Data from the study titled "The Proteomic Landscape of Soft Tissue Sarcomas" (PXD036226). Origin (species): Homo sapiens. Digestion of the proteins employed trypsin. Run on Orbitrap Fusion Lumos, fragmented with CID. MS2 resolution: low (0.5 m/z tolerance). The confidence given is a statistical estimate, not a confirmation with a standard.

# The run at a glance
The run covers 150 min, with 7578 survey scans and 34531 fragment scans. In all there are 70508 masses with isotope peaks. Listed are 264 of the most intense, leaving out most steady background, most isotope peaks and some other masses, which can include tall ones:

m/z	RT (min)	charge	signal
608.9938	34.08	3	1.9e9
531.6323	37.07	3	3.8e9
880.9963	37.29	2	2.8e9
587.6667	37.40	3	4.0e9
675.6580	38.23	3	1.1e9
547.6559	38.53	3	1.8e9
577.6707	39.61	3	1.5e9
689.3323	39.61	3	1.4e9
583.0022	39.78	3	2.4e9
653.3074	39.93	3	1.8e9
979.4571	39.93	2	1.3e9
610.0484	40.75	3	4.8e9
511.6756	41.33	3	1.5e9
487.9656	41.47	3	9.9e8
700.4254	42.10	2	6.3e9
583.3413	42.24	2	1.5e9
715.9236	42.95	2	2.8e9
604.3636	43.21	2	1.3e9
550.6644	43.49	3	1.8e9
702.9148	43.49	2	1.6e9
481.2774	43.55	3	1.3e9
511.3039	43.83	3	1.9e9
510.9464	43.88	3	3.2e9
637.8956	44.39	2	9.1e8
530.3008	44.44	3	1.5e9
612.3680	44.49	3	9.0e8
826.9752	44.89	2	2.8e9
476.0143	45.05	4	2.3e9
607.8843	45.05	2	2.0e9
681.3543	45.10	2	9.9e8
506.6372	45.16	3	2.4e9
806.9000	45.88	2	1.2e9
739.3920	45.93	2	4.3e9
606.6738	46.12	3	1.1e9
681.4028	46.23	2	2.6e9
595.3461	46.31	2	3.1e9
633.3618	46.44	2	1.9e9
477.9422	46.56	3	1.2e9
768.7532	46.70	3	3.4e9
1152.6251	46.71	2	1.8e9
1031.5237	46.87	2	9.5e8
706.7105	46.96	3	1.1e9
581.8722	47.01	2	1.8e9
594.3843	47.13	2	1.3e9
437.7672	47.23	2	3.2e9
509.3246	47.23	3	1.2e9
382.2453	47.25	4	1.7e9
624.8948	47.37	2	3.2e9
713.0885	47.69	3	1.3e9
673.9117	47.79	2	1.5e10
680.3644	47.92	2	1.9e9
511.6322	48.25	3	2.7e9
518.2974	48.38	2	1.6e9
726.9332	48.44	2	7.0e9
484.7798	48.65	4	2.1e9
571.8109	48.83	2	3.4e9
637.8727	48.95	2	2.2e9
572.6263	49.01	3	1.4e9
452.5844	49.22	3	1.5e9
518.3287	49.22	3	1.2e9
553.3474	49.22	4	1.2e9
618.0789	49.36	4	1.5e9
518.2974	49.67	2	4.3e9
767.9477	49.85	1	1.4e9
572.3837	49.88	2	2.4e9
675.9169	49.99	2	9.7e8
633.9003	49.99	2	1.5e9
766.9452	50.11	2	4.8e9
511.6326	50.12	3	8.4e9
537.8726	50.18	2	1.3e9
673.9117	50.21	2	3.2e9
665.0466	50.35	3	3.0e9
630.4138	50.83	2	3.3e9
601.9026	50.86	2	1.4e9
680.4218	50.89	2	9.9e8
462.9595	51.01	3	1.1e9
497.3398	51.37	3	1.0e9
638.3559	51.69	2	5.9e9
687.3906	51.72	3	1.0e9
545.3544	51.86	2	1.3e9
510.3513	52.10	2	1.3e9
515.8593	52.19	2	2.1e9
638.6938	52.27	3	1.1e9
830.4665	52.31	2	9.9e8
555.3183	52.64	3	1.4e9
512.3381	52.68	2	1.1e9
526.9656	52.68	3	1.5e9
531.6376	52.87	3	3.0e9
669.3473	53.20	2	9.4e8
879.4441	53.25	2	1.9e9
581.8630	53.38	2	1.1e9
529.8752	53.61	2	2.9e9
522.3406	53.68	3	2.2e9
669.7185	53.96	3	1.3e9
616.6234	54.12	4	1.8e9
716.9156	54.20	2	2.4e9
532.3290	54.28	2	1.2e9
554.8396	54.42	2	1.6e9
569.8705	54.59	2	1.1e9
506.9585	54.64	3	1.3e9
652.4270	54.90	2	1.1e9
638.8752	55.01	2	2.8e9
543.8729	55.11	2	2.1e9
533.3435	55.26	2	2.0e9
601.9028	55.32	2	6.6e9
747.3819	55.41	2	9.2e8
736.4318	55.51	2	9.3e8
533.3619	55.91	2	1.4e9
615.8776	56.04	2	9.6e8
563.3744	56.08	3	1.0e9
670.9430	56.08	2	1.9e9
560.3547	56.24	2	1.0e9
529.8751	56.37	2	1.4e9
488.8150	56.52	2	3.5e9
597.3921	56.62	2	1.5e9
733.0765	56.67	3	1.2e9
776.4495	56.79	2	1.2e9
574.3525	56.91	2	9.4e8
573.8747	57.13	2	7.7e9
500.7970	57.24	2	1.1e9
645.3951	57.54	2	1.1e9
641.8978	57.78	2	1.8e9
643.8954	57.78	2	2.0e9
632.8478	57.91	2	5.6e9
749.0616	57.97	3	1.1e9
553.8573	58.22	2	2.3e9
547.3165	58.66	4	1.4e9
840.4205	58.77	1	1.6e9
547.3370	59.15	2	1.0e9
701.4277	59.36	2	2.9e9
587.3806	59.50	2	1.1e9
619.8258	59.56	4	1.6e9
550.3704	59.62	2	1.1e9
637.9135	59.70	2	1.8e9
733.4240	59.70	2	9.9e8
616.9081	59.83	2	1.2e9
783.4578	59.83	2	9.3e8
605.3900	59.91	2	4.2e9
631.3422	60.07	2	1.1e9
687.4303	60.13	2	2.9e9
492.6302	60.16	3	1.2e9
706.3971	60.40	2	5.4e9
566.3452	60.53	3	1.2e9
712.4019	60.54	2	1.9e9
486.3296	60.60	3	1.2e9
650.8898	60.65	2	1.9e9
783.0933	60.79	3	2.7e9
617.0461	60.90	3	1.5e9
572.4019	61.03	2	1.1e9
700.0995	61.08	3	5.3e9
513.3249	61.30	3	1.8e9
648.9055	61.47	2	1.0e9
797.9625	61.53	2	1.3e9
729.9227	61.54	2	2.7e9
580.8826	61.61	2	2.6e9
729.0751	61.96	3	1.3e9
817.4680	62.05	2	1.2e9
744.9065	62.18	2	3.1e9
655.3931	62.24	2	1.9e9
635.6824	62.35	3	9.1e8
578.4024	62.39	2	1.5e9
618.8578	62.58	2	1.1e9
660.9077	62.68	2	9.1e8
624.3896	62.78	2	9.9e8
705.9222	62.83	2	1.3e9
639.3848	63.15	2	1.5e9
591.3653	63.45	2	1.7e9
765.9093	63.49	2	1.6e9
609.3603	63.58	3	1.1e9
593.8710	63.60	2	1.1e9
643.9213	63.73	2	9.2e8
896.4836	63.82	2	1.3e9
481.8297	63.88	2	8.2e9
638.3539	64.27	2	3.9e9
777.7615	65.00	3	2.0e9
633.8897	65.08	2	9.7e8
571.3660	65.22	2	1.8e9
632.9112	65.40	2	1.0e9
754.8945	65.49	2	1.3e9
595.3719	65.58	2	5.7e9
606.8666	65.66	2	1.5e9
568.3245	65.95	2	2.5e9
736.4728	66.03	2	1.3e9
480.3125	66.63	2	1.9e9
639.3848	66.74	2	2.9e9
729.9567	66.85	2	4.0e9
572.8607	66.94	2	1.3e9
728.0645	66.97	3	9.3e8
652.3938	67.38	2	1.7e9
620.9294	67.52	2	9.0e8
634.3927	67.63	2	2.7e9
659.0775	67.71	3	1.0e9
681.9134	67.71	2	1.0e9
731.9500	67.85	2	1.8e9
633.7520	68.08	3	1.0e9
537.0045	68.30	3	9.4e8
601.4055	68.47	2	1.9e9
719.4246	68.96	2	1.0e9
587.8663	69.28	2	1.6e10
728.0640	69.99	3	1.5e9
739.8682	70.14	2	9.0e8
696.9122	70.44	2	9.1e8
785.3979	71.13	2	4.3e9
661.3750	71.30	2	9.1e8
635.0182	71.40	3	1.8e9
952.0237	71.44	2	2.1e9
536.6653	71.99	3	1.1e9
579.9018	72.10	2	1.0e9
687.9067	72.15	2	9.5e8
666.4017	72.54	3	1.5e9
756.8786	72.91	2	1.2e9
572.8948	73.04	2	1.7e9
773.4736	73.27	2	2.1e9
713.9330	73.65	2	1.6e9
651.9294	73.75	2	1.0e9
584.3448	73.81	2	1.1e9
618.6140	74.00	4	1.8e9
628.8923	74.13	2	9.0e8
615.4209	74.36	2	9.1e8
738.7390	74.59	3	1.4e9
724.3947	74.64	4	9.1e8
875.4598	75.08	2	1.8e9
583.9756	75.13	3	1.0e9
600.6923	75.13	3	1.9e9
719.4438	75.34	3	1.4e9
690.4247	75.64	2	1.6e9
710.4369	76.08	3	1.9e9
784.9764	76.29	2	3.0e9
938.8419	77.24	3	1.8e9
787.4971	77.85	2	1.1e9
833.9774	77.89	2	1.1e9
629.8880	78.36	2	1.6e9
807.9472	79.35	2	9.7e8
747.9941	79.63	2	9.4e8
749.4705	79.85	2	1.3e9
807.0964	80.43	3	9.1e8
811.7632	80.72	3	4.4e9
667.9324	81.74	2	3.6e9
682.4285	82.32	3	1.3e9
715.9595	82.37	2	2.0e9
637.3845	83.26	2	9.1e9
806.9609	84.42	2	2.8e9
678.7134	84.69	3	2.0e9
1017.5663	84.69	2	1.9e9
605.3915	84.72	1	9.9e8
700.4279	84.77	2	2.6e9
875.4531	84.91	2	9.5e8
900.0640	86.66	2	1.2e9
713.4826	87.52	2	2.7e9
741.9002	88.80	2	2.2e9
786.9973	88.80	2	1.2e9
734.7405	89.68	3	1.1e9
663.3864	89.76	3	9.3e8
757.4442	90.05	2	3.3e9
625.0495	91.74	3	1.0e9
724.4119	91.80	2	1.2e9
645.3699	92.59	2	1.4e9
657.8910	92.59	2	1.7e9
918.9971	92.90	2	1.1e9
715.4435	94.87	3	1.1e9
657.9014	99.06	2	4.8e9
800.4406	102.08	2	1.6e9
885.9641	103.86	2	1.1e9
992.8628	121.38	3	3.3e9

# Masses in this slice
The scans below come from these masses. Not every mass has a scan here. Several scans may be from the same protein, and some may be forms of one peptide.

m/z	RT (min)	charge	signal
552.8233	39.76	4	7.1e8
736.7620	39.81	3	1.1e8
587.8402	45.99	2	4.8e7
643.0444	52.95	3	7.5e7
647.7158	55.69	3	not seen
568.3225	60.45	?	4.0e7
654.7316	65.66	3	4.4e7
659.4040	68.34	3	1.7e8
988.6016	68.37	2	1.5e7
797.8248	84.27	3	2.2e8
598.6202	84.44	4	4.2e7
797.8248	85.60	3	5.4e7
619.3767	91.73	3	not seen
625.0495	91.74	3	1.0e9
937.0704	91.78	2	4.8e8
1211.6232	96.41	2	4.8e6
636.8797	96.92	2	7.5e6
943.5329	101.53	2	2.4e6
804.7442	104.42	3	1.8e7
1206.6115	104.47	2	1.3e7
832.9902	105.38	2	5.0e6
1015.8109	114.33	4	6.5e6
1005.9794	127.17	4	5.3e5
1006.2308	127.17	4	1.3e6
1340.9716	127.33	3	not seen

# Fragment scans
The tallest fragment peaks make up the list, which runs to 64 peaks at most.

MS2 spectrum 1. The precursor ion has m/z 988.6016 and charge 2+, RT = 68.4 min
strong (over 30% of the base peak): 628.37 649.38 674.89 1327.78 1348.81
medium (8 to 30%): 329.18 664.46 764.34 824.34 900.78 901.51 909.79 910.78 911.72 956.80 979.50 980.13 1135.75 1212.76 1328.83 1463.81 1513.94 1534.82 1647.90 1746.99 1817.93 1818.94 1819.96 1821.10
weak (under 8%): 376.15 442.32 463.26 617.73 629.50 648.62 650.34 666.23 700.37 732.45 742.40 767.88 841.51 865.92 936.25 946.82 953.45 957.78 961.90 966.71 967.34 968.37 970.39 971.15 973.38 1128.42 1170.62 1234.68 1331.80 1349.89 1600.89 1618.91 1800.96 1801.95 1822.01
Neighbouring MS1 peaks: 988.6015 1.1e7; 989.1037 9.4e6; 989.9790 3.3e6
Matches: no reliable match

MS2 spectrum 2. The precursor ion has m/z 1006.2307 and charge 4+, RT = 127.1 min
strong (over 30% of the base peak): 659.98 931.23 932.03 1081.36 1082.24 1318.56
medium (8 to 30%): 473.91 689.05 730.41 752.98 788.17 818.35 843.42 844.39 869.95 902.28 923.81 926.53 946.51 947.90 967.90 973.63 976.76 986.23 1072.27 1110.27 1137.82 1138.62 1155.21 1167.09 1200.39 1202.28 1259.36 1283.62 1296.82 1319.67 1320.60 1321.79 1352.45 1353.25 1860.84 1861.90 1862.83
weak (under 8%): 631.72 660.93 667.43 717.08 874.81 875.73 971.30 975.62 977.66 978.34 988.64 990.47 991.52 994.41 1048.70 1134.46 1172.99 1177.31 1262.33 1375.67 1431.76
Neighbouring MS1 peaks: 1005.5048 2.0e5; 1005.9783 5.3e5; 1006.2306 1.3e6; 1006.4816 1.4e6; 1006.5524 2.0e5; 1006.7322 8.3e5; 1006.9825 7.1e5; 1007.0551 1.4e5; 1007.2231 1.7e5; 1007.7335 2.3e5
Matches:
- [TMT6plex]-TQC[Carbamidomethyl]QAWEELEDQLPNFLEELPDC[Carbamidomethyl]PC[Carbamidomethyl]TLTQAR isolated at M+1 | 80%
- [TMT6plex]-TQC[Carbamidomethyl]QAWEELEDQLPN[Deamidated]FLEELPDC[Carbamidomethyl]PC[Carbamidomethyl]TLTQAR | 5%
Either deamidation, or the instrument picked a heavier isotope.
Identified fragments for the leading candidate: y8 at 946.51 | y8^2+ at 473.91 | y11 at 1318.56 | y11^2+ at 659.98 | y12 at 1431.76 | y15^2+ at 902.28 | y16^2+ at 975.62 | y18^2+ at 1081.36 | y19^2+ at 1137.82 | y21^2+ at 1259.36 | b5 at 818.35 | b8 at 1262.33 | b9 at 1375.67 | b10^2+ at 752.98 | b13 at 1860.84 | b13^2+ at 931.23 | b16^2+ at 1110.27 | b20^2+ at 1352.45 | b4-NH3 at 730.41 | y11 iso1 at 1319.67 | b13 iso1 at 1861.90

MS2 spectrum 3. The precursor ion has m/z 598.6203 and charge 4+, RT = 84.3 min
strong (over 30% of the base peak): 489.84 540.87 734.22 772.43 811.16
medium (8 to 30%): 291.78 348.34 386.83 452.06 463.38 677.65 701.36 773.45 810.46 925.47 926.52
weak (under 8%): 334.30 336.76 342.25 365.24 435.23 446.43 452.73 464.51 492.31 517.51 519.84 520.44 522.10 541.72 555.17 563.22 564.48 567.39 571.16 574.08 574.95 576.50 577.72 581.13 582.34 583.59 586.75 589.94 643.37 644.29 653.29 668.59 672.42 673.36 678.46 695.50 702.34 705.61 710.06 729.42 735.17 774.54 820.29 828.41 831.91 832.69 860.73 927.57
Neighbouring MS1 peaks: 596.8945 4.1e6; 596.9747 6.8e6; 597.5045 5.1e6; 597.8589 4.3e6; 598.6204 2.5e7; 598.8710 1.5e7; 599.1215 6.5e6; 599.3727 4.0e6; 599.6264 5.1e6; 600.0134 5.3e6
Matches: unknown

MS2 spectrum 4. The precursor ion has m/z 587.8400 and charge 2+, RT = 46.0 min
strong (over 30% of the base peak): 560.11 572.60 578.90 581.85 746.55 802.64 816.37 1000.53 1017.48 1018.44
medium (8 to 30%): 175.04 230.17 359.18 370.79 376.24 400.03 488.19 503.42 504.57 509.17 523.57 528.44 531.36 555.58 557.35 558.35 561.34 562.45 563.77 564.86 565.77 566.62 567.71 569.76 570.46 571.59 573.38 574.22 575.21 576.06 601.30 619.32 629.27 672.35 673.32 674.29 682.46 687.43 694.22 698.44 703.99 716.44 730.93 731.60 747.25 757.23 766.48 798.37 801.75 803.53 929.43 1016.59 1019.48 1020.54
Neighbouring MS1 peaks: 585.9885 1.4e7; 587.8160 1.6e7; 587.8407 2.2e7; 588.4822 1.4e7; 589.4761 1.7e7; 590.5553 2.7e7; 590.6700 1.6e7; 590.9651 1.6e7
Matches:
- [TMT6plex]-EELAGSLAR | 99%
Identified fragments: y1 at 175.04 | y6 at 574.22 | y7 at 687.43 | y8 at 816.37 | b2 at 488.19 | b3 at 601.30 | b4 at 672.35 | b7 at 929.43 | b8 at 1000.53 | b1 or y3 at 359.18 | b6-H2O or y8-H2O at 798.37 | p-H2O^2+ at 578.90 | b4 iso1 at 673.32

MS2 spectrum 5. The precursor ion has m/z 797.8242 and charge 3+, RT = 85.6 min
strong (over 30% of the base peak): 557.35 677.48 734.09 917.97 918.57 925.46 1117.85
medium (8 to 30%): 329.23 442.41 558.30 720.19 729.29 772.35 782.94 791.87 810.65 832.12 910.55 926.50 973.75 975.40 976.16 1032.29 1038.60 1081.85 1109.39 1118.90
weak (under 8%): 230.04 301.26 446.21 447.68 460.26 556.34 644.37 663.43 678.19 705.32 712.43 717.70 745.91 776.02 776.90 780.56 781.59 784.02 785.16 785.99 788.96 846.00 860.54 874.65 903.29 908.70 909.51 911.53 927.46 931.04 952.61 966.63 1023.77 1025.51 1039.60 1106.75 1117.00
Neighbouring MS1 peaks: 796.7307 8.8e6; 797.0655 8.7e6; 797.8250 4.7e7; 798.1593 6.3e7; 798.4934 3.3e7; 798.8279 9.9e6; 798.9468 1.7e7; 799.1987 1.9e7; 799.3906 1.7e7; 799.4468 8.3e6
Matches: unassigned

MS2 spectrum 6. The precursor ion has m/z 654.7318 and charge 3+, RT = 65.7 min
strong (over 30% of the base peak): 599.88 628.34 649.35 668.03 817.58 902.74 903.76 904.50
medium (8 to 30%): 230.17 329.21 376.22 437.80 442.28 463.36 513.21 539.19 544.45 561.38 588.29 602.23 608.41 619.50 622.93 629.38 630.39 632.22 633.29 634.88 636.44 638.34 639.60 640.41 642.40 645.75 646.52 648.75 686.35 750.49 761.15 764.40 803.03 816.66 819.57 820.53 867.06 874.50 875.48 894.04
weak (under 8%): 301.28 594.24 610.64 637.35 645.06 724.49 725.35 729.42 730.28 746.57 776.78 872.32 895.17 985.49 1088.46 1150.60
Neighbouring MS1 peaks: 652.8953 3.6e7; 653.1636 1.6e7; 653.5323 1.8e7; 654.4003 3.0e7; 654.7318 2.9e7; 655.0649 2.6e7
Matches:
- [TMT6plex]-VIADNVK[TMT6plex]DWSK[TMT6plex] | 99%
Identified fragments: y1 at 376.22 | y2 at 463.36 | y3 at 649.35 | y4 at 764.40 | y5^2+ at 561.38 | y7^2+ at 668.03 | y9^2+ at 761.15 | y10^2+ at 817.58 | b1 at 329.21 | b2 at 442.28 | b3 at 513.21 | b4 at 628.34 | b7^2+ at 599.88 | b9^2+ at 750.49 | a1 at 301.28 | b4 iso1 at 629.38

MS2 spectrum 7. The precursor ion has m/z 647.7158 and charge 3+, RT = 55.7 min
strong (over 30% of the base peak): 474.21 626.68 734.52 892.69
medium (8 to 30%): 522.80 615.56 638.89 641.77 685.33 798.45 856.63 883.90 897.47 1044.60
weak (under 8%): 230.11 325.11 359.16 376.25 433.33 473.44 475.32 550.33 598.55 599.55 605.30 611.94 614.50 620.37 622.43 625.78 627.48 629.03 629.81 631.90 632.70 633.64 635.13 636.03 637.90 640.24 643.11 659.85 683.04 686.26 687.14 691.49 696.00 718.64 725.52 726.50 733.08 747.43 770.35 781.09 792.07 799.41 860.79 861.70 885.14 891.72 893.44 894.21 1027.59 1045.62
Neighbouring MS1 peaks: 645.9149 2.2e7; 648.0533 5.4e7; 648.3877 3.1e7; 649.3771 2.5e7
Matches:
- [TMT6plex]-EDPNLVPSISNK[TMT6plex]R[Methyl] | 70%
Identified fragments: y4 at 747.43 | y7 at 1044.60 | y7^2+ at 522.80 | y9^2+ at 629.03 | y11^2+ at 734.52 | y12^2+ at 792.07 | b1 at 359.16 | b2 at 474.21 | b4 at 685.33 | b5 at 798.45 | b6 at 897.47 | b2 iso1 at 475.32 | b4 iso1 at 686.26 | b5 iso1 at 799.41 | y7 iso1 at 1045.62

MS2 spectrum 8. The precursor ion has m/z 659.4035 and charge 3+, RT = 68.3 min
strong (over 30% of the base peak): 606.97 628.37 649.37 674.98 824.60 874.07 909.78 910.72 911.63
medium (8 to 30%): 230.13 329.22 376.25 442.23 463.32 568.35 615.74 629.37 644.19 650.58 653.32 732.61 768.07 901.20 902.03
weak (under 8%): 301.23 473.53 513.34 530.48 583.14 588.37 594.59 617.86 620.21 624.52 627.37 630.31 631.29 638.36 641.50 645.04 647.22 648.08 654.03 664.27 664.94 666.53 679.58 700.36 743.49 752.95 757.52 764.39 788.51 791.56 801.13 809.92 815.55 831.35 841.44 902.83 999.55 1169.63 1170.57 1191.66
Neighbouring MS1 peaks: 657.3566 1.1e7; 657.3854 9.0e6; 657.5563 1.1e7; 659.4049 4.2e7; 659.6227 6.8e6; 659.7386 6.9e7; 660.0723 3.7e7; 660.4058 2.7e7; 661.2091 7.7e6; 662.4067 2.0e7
Matches: no confident match

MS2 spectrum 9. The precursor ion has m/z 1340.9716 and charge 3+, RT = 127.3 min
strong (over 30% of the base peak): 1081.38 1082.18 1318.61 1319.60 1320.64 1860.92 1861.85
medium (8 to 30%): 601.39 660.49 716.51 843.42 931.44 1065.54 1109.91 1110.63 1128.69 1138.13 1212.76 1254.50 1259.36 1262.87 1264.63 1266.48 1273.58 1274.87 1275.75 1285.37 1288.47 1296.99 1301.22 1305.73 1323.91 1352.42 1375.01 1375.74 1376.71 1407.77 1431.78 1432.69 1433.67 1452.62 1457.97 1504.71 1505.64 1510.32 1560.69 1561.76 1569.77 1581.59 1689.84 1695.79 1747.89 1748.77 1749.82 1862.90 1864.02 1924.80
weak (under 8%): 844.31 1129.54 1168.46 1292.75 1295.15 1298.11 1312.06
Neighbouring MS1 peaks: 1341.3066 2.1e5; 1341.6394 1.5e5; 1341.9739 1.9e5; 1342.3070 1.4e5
Matches:
- [TMT6plex]-TQC[Carbamidomethyl]QAWEELEDQLPNFLEELPDC[Carbamidomethyl]PC[Carbamidomethyl]TLTQAR | 90%
Identified fragments: y11 at 1318.61 | y12 at 1431.78 | y12^2+ at 716.51 | y13 at 1560.69 | y14 at 1689.84 | y18^2+ at 1081.38 | y21^2+ at 1259.36 | y22^2+ at 1323.91 | b9 at 1375.74 | b10 at 1504.71 | b12 at 1747.89 | b13 at 1860.92 | b20^2+ at 1352.42 | y19-H2O^2+ at 1128.69 | b3-H2O at 601.39 | y11 iso1 at 1319.60 | b9 iso1 at 1376.71 | y12 iso1 at 1432.69 | y13 iso1 at 1561.76

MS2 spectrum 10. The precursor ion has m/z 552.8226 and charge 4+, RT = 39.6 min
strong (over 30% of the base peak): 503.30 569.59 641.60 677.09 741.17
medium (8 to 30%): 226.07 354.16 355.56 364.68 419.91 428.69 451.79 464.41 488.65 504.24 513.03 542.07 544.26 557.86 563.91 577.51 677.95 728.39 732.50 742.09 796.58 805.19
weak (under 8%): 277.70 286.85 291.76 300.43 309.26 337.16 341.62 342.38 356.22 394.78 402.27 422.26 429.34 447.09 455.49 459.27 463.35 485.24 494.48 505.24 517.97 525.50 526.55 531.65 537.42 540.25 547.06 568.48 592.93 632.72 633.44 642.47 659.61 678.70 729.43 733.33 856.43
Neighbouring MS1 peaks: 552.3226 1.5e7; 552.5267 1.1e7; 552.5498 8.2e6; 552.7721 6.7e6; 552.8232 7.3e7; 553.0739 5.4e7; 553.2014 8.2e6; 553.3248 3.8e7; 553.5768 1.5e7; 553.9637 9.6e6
Matches:
- [TMT6plex]-TATPQQAQEVHE[Methyl]K[TMT6plex]LR | 70%
- [TMT6plex]-TATPQQAQEVHEK[TMT6plex]LR[Methyl] | 15%
The doubt is over which residue is modified.
Identified fragments for the leading candidate: y6^2+ at 513.03 | y7^2+ at 577.51 | y8^2+ at 641.60 | y9^2+ at 677.09 | y9^3+ at 451.79 | y10^2+ at 741.17 | y11^2+ at 805.19 | y12^3+ at 569.59 | b2 at 402.27 | b3 at 503.30 | b5 at 728.39 | b6 at 856.43 | b7^2+ at 464.41 | b3 iso1 at 504.24 | b5 iso1 at 729.43

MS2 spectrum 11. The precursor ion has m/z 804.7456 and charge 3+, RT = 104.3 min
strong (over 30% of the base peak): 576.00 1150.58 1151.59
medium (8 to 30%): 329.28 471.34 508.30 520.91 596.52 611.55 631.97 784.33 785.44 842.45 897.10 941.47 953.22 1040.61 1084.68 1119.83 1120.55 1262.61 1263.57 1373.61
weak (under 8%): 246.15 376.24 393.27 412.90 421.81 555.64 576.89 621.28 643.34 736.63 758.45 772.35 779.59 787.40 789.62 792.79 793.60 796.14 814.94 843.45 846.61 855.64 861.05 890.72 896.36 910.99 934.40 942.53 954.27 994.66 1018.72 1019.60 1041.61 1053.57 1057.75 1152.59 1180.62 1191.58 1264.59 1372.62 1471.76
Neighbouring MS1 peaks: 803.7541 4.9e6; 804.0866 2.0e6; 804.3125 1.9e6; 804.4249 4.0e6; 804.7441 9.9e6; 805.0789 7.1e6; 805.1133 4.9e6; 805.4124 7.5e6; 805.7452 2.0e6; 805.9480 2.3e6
Matches:
- [TMT6plex]-VPADTEVVC[Trioxidation]APPTAYIDFAR | 90%
Identified fragments: y2 at 246.15 | y3 at 393.27 | y4 at 508.30 | y5 at 621.28 | y6 at 784.33 | y9 at 1053.57 | y10 at 1150.58 | y10^2+ at 576.00 | y11^2+ at 611.55 | y12 at 1372.62 | y13 at 1471.76 | y13^2+ at 736.63 | b1 at 329.28 | b6 at 842.45 | b7 at 941.47 | b7^2+ at 471.34 | b8 at 1040.61 | b8^2+ at 520.91 | b9 at 1191.58 | b9^2+ at 596.52 | b10 at 1262.61 | b10^2+ at 631.97 | b13^2+ at 779.59 | b14^2+ at 814.94 | b15^2+ at 896.36 | b16^2+ at 953.22 | b19^2+ at 1119.83 | y3-NH3 at 376.24 | y6 iso1 at 785.44 | b6 iso1 at 843.45 | b7 iso1 at 942.53 | b8 iso1 at 1041.61 | y10 iso1 at 1151.59 | b10 iso1 at 1263.57

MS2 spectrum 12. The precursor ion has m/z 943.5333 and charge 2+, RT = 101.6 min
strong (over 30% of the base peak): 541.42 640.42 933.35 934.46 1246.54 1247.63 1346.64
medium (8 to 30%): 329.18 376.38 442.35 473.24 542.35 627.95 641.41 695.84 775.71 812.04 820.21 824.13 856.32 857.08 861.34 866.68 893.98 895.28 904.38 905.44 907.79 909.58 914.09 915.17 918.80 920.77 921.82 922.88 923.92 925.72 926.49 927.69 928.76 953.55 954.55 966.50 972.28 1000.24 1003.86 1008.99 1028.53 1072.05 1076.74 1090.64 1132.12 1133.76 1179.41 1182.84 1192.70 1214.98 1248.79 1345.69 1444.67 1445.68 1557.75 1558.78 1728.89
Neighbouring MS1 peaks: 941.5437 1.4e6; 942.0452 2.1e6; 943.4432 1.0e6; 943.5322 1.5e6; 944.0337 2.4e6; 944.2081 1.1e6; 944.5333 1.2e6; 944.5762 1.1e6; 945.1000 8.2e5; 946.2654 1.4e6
Matches:
- [TMT6plex]-VLVVPTDGSPWLSMR | 90%
Identified fragments: y8 at 933.35 | y11 at 1246.54 | y12 at 1345.69 | y13 at 1444.67 | y14 at 1557.75 | b1 at 329.18 | b2 at 442.35 | b3 at 541.42 | b4 at 640.42 | b7 at 953.55 | b3 iso1 at 542.35 | b4 iso1 at 641.41 | b7 iso1 at 954.55

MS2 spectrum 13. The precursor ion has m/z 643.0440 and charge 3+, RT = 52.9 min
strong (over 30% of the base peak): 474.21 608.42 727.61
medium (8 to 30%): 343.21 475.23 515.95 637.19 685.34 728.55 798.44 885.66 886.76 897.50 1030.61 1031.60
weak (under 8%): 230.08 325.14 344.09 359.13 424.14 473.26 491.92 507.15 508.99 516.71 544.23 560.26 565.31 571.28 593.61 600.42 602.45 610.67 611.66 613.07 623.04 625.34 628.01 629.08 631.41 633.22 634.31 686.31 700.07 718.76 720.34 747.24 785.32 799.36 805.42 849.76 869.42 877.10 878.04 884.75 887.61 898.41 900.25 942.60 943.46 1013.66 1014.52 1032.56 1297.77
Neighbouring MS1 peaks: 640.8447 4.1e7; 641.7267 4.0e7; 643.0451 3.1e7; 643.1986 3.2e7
Matches:
- [TMT6plex]-EDPNLVPSISNK[TMT6plex]R | 99%
Identified fragments: y7 at 1030.61 | y7^2+ at 515.95 | y8^2+ at 565.31 | y11^2+ at 727.61 | b1 at 359.13 | b2 at 474.21 | b3 at 571.28 | b4 at 685.34 | b4^2+ at 343.21 | b5 at 798.44 | b6 at 897.50 | b12^2+ at 877.10 | p-H2O^3+ at 637.19 | b2 iso1 at 475.23 | b4 iso1 at 686.31 | b5 iso1 at 799.36 | b6 iso1 at 898.41 | y7 iso1 at 1031.60

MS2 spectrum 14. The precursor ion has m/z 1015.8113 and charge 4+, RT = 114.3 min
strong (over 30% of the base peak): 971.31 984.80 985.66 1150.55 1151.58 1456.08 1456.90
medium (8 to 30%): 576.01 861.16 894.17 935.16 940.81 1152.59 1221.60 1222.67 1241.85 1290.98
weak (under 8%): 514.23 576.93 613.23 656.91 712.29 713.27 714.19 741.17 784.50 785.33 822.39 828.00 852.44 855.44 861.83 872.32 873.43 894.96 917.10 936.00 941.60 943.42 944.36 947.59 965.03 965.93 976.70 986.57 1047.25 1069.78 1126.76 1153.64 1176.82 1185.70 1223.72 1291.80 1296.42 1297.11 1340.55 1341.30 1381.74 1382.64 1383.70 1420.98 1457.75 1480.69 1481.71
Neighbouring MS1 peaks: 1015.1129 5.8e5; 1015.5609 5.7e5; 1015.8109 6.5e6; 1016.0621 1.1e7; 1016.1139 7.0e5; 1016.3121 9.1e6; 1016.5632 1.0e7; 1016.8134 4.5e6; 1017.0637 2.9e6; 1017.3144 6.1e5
Matches: unidentified

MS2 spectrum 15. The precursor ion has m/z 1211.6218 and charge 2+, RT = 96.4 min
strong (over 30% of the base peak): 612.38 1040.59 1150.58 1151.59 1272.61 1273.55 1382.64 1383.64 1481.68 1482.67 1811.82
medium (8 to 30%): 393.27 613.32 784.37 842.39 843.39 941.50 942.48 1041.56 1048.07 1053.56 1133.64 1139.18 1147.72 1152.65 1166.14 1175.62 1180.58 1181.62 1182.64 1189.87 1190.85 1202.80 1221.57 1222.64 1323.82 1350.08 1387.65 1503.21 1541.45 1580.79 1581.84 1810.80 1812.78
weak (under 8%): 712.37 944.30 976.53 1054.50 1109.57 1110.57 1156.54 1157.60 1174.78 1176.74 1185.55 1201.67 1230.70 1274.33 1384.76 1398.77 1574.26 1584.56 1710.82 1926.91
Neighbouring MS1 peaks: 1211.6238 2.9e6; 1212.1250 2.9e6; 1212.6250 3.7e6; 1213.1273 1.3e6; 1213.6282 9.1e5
Matches: unassigned

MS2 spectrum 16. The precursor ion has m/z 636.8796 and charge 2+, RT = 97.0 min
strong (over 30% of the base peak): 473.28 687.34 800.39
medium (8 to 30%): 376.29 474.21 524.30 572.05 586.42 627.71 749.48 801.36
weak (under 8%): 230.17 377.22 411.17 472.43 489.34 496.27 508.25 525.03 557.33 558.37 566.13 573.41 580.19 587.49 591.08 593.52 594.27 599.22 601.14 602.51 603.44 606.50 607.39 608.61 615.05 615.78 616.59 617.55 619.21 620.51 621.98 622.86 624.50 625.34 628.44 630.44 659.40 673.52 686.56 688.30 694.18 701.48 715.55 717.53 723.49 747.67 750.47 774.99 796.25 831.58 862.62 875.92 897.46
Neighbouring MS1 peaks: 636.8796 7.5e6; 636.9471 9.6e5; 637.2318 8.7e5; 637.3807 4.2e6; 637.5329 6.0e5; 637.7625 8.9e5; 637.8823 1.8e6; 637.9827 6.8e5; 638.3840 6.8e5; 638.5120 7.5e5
Matches:
- [TMT6plex]-LERATPAER isolated at M+1 | 35%
Identified fragments: y5 at 573.41 | y7 at 800.39 | b3 at 628.44 | b6 at 897.46 | p-H2O^2+ at 627.71 | y7 iso1 at 801.36

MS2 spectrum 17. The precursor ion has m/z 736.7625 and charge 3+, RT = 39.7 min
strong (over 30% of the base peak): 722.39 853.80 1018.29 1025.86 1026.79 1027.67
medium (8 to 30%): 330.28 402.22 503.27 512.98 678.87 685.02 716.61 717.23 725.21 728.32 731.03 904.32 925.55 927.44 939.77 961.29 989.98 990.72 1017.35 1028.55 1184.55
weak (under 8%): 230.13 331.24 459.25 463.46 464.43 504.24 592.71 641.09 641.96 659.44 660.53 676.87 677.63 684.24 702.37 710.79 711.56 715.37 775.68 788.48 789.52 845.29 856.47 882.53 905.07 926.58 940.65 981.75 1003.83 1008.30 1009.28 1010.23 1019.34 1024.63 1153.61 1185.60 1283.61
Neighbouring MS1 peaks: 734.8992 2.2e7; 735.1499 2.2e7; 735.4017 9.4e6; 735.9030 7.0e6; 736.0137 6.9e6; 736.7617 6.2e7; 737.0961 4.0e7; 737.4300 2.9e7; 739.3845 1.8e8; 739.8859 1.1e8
Matches:
- [TMT6plex]-TATPQQAQEVHE[Methyl]K[TMT6plex]LR | 80%
- [TMT6plex]-TATPQQAQEVHEK[TMT6plex]LR[Methyl] | 10%
The doubt is over which residue is modified.
Identified fragments for the leading candidate: y4 at 788.48 | y5 at 925.55 | y5^2+ at 463.46 | y6 at 1024.63 | y6^2+ at 512.98 | y7 at 1153.61 | y9^2+ at 676.87 | y12^2+ at 853.80 | y13^2+ at 904.32 | y14^2+ at 939.77 | b2 at 402.22 | b3 at 503.27 | b5 at 728.32 | b6 at 856.47 | b7 at 927.44 | b7^2+ at 464.43 | b9 at 1184.55 | b9^2+ at 592.71 | b10 at 1283.61 | b11^2+ at 710.79 | b13^2+ at 961.29 | b14^2+ at 1017.35 | b14^3+ at 678.87 | p-H2O^3+ at 731.03 | b3 iso1 at 504.24 | y5 iso1 at 926.58 | b9 iso1 at 1185.60

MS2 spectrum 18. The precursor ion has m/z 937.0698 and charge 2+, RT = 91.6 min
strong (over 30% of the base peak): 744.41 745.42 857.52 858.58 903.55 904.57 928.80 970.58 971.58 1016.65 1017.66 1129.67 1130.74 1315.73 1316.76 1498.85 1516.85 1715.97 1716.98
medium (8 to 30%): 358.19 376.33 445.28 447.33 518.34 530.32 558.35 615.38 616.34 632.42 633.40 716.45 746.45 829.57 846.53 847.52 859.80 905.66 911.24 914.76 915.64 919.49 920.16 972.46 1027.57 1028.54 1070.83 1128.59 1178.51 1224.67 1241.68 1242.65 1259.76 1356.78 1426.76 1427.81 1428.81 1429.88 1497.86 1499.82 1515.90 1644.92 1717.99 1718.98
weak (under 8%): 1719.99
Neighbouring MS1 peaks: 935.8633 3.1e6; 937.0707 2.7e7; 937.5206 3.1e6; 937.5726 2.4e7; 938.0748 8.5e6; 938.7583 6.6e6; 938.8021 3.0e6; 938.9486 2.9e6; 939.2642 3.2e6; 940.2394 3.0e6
Matches:
- [TMT6plex]-QSLGELIGTLNAAK[TMT6plex] | 99%
Identified fragments: y1 at 376.33 | y2 at 447.33 | y3 at 518.34 | y4 at 632.42 | y6 at 846.53 | y7 at 903.55 | y8 at 1016.65 | y9 at 1129.67 | y11 at 1315.73 | y12 at 1428.81 | y13 at 1515.90 | b1 at 358.19 | b2 at 445.28 | b3 at 558.35 | b4 at 615.38 | b5 at 744.41 | b6 at 857.52 | b7 at 970.58 | b8 at 1027.57 | b9 at 1128.59 | b10 at 1241.68 | b12 at 1426.76 | b13 at 1497.86 | y13-NH3 at 1498.85 | b10-NH3 at 1224.67 | a3 at 530.32 | a5 at 716.45 | a6 or y6-NH3 at 829.57 | y4 iso1 at 633.40 | y6 iso1 at 847.52 | y13-NH3 iso1 at 1499.82

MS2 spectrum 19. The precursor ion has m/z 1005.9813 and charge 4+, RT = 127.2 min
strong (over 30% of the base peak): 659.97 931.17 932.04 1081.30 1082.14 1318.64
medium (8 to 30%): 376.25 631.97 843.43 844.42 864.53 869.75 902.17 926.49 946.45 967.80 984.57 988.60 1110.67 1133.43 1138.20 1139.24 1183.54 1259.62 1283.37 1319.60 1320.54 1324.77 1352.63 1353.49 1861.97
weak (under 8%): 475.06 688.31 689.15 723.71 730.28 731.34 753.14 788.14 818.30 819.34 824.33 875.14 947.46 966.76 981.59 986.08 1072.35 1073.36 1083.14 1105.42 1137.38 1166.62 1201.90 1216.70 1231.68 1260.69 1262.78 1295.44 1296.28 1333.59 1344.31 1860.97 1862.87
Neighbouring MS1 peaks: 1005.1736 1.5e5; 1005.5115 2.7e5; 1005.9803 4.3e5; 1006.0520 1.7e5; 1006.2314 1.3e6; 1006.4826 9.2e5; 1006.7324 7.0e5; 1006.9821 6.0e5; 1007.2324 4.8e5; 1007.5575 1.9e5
Same neutral mass as scan 9, in a different charge state and at about the same time. Recurring here: scan 9's b13, b20^2+, y11 and y18^2+.
Matches:
- [TMT6plex]-TQC[Carbamidomethyl]QAWEELEDQLPNFLEELPDC[Carbamidomethyl]PC[Carbamidomethyl]TLTQAR | 90%
Identified fragments: y4 at 475.06 | y8 at 946.45 | y11 at 1318.64 | y11^2+ at 659.97 | y15^2+ at 902.17 | y18^2+ at 1081.30 | y20^2+ at 1201.90 | b5 at 818.30 | b7 at 1133.43 | b8 at 1262.78 | b8^2+ at 631.97 | b13 at 1860.97 | b13^2+ at 931.17 | b17^2+ at 1166.62 | b19^2+ at 1295.44 | b20^2+ at 1352.63 | b4-NH3 at 730.28 | a7 at 1105.42 | y8 iso1 at 947.46 | y11 iso1 at 1319.60

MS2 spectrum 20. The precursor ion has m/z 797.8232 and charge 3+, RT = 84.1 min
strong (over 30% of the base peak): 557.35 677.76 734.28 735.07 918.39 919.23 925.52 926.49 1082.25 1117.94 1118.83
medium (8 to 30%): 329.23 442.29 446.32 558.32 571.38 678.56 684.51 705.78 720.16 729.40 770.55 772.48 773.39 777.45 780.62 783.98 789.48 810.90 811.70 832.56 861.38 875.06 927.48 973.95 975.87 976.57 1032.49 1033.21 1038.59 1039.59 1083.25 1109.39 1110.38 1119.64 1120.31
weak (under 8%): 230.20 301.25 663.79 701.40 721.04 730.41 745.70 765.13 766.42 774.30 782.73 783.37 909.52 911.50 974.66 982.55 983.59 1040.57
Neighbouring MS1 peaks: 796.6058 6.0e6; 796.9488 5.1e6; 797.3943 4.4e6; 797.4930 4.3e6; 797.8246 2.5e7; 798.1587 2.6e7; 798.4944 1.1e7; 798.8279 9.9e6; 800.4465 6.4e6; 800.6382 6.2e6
Matches: not identified

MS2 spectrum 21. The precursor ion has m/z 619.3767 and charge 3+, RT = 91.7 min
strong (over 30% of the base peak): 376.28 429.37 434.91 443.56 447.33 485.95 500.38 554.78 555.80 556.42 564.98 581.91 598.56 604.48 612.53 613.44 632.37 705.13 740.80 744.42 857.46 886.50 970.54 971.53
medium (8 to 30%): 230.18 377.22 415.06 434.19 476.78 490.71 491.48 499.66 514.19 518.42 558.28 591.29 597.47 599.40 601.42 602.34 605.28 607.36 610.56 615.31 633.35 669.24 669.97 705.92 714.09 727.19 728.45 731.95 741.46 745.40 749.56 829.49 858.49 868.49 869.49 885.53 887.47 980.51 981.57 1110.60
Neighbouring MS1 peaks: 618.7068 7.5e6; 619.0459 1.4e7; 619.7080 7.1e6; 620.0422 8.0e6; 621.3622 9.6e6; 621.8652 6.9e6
Matches: none found

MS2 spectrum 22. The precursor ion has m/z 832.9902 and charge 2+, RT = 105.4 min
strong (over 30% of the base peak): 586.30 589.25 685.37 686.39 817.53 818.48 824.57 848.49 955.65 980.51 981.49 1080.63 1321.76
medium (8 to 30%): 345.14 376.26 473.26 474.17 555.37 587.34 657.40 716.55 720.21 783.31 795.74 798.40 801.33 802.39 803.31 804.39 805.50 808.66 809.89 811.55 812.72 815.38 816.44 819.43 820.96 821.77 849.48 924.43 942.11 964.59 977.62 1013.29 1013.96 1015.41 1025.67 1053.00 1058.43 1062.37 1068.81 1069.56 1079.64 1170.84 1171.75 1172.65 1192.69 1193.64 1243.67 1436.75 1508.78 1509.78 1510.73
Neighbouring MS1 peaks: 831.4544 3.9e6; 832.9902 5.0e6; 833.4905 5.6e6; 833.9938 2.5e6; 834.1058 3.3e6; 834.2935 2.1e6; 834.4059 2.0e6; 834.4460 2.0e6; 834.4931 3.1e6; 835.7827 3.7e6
Matches:
- [TMT6plex]-DQLVYPLLAFTR | 99%
Identified fragments: y7 at 817.53 | y8 at 980.51 | y9 at 1079.64 | y10 at 1192.69 | b1 at 345.14 | b2 at 473.26 | b3 at 586.30 | b4 at 685.37 | b5 at 848.49 | b8 at 1171.75 | a4 at 657.40

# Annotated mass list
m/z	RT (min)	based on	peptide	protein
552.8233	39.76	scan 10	[TMT6plex]-TATPQQAQEVHE[Methyl]K[TMT6plex]LR (site uncertain)	TPI1
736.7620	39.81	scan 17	[TMT6plex]-TATPQQAQEVHE[Methyl]K[TMT6plex]LR (site uncertain)	TPI1
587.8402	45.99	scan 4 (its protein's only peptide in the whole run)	[TMT6plex]-EELAGSLAR	SHARPIN (rests on one peptide)
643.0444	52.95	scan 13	[TMT6plex]-EDPNLVPSISNK[TMT6plex]R	COX5B
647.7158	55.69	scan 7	[TMT6plex]-EDPNLVPSISNK[TMT6plex]R[Methyl] (uncertain)	COX5B, if the peptide is right
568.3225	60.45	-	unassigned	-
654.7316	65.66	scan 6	[TMT6plex]-VIADNVK[TMT6plex]DWSK[TMT6plex]	TPI1
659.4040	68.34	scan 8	unassigned	-
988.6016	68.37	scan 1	unassigned	-
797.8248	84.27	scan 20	unassigned	-
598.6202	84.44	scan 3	unassigned	-
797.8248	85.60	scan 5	unassigned	-
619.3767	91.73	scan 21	unassigned	-
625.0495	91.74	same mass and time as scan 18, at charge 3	[TMT6plex]-QSLGELIGTLNAAK[TMT6plex]	TPI1
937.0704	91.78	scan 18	[TMT6plex]-QSLGELIGTLNAAK[TMT6plex]	TPI1
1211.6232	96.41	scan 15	unassigned	-
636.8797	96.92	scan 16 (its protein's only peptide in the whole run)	[TMT6plex]-LERATPAER isolated at M+1 (only a guess)	PUM1 (or a close relative), if the peptide is right (rests on one peptide)
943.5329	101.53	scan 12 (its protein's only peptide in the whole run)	[TMT6plex]-VLVVPTDGSPWLSMR	UGT1A4 (rests on one peptide)
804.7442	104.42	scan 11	[TMT6plex]-VPADTEVVC[Trioxidation]APPTAYIDFAR	TPI1
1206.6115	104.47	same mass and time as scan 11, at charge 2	[TMT6plex]-VPADTEVVC[Trioxidation]APPTAYIDFAR	TPI1
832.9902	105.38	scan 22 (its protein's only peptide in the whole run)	[TMT6plex]-DQLVYPLLAFTR	FBXO7 (rests on one peptide)
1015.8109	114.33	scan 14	unassigned	-
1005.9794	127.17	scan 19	[TMT6plex]-TQC[Carbamidomethyl]QAWEELEDQLPNFLEELPDC[Carbamidomethyl]PC[Carbamidomethyl]TLTQAR	SUSD2
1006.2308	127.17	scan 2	[TMT6plex]-TQC[Carbamidomethyl]QAWEELEDQLPNFLEELPDC[Carbamidomethyl]PC[Carbamidomethyl]TLTQAR isolated at M+1 (uncertain)	SUSD2
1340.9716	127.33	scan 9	[TMT6plex]-TQC[Carbamidomethyl]QAWEELEDQLPNFLEELPDC[Carbamidomethyl]PC[Carbamidomethyl]TLTQAR	SUSD2

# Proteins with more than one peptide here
- Scans 6, 10, 11, 17 and 18: 4 peptides of Triosephosphate isomerase (TPI1, P60174). These scans cover residues 20-53, 150-160 and 176-190 of its 249 residues.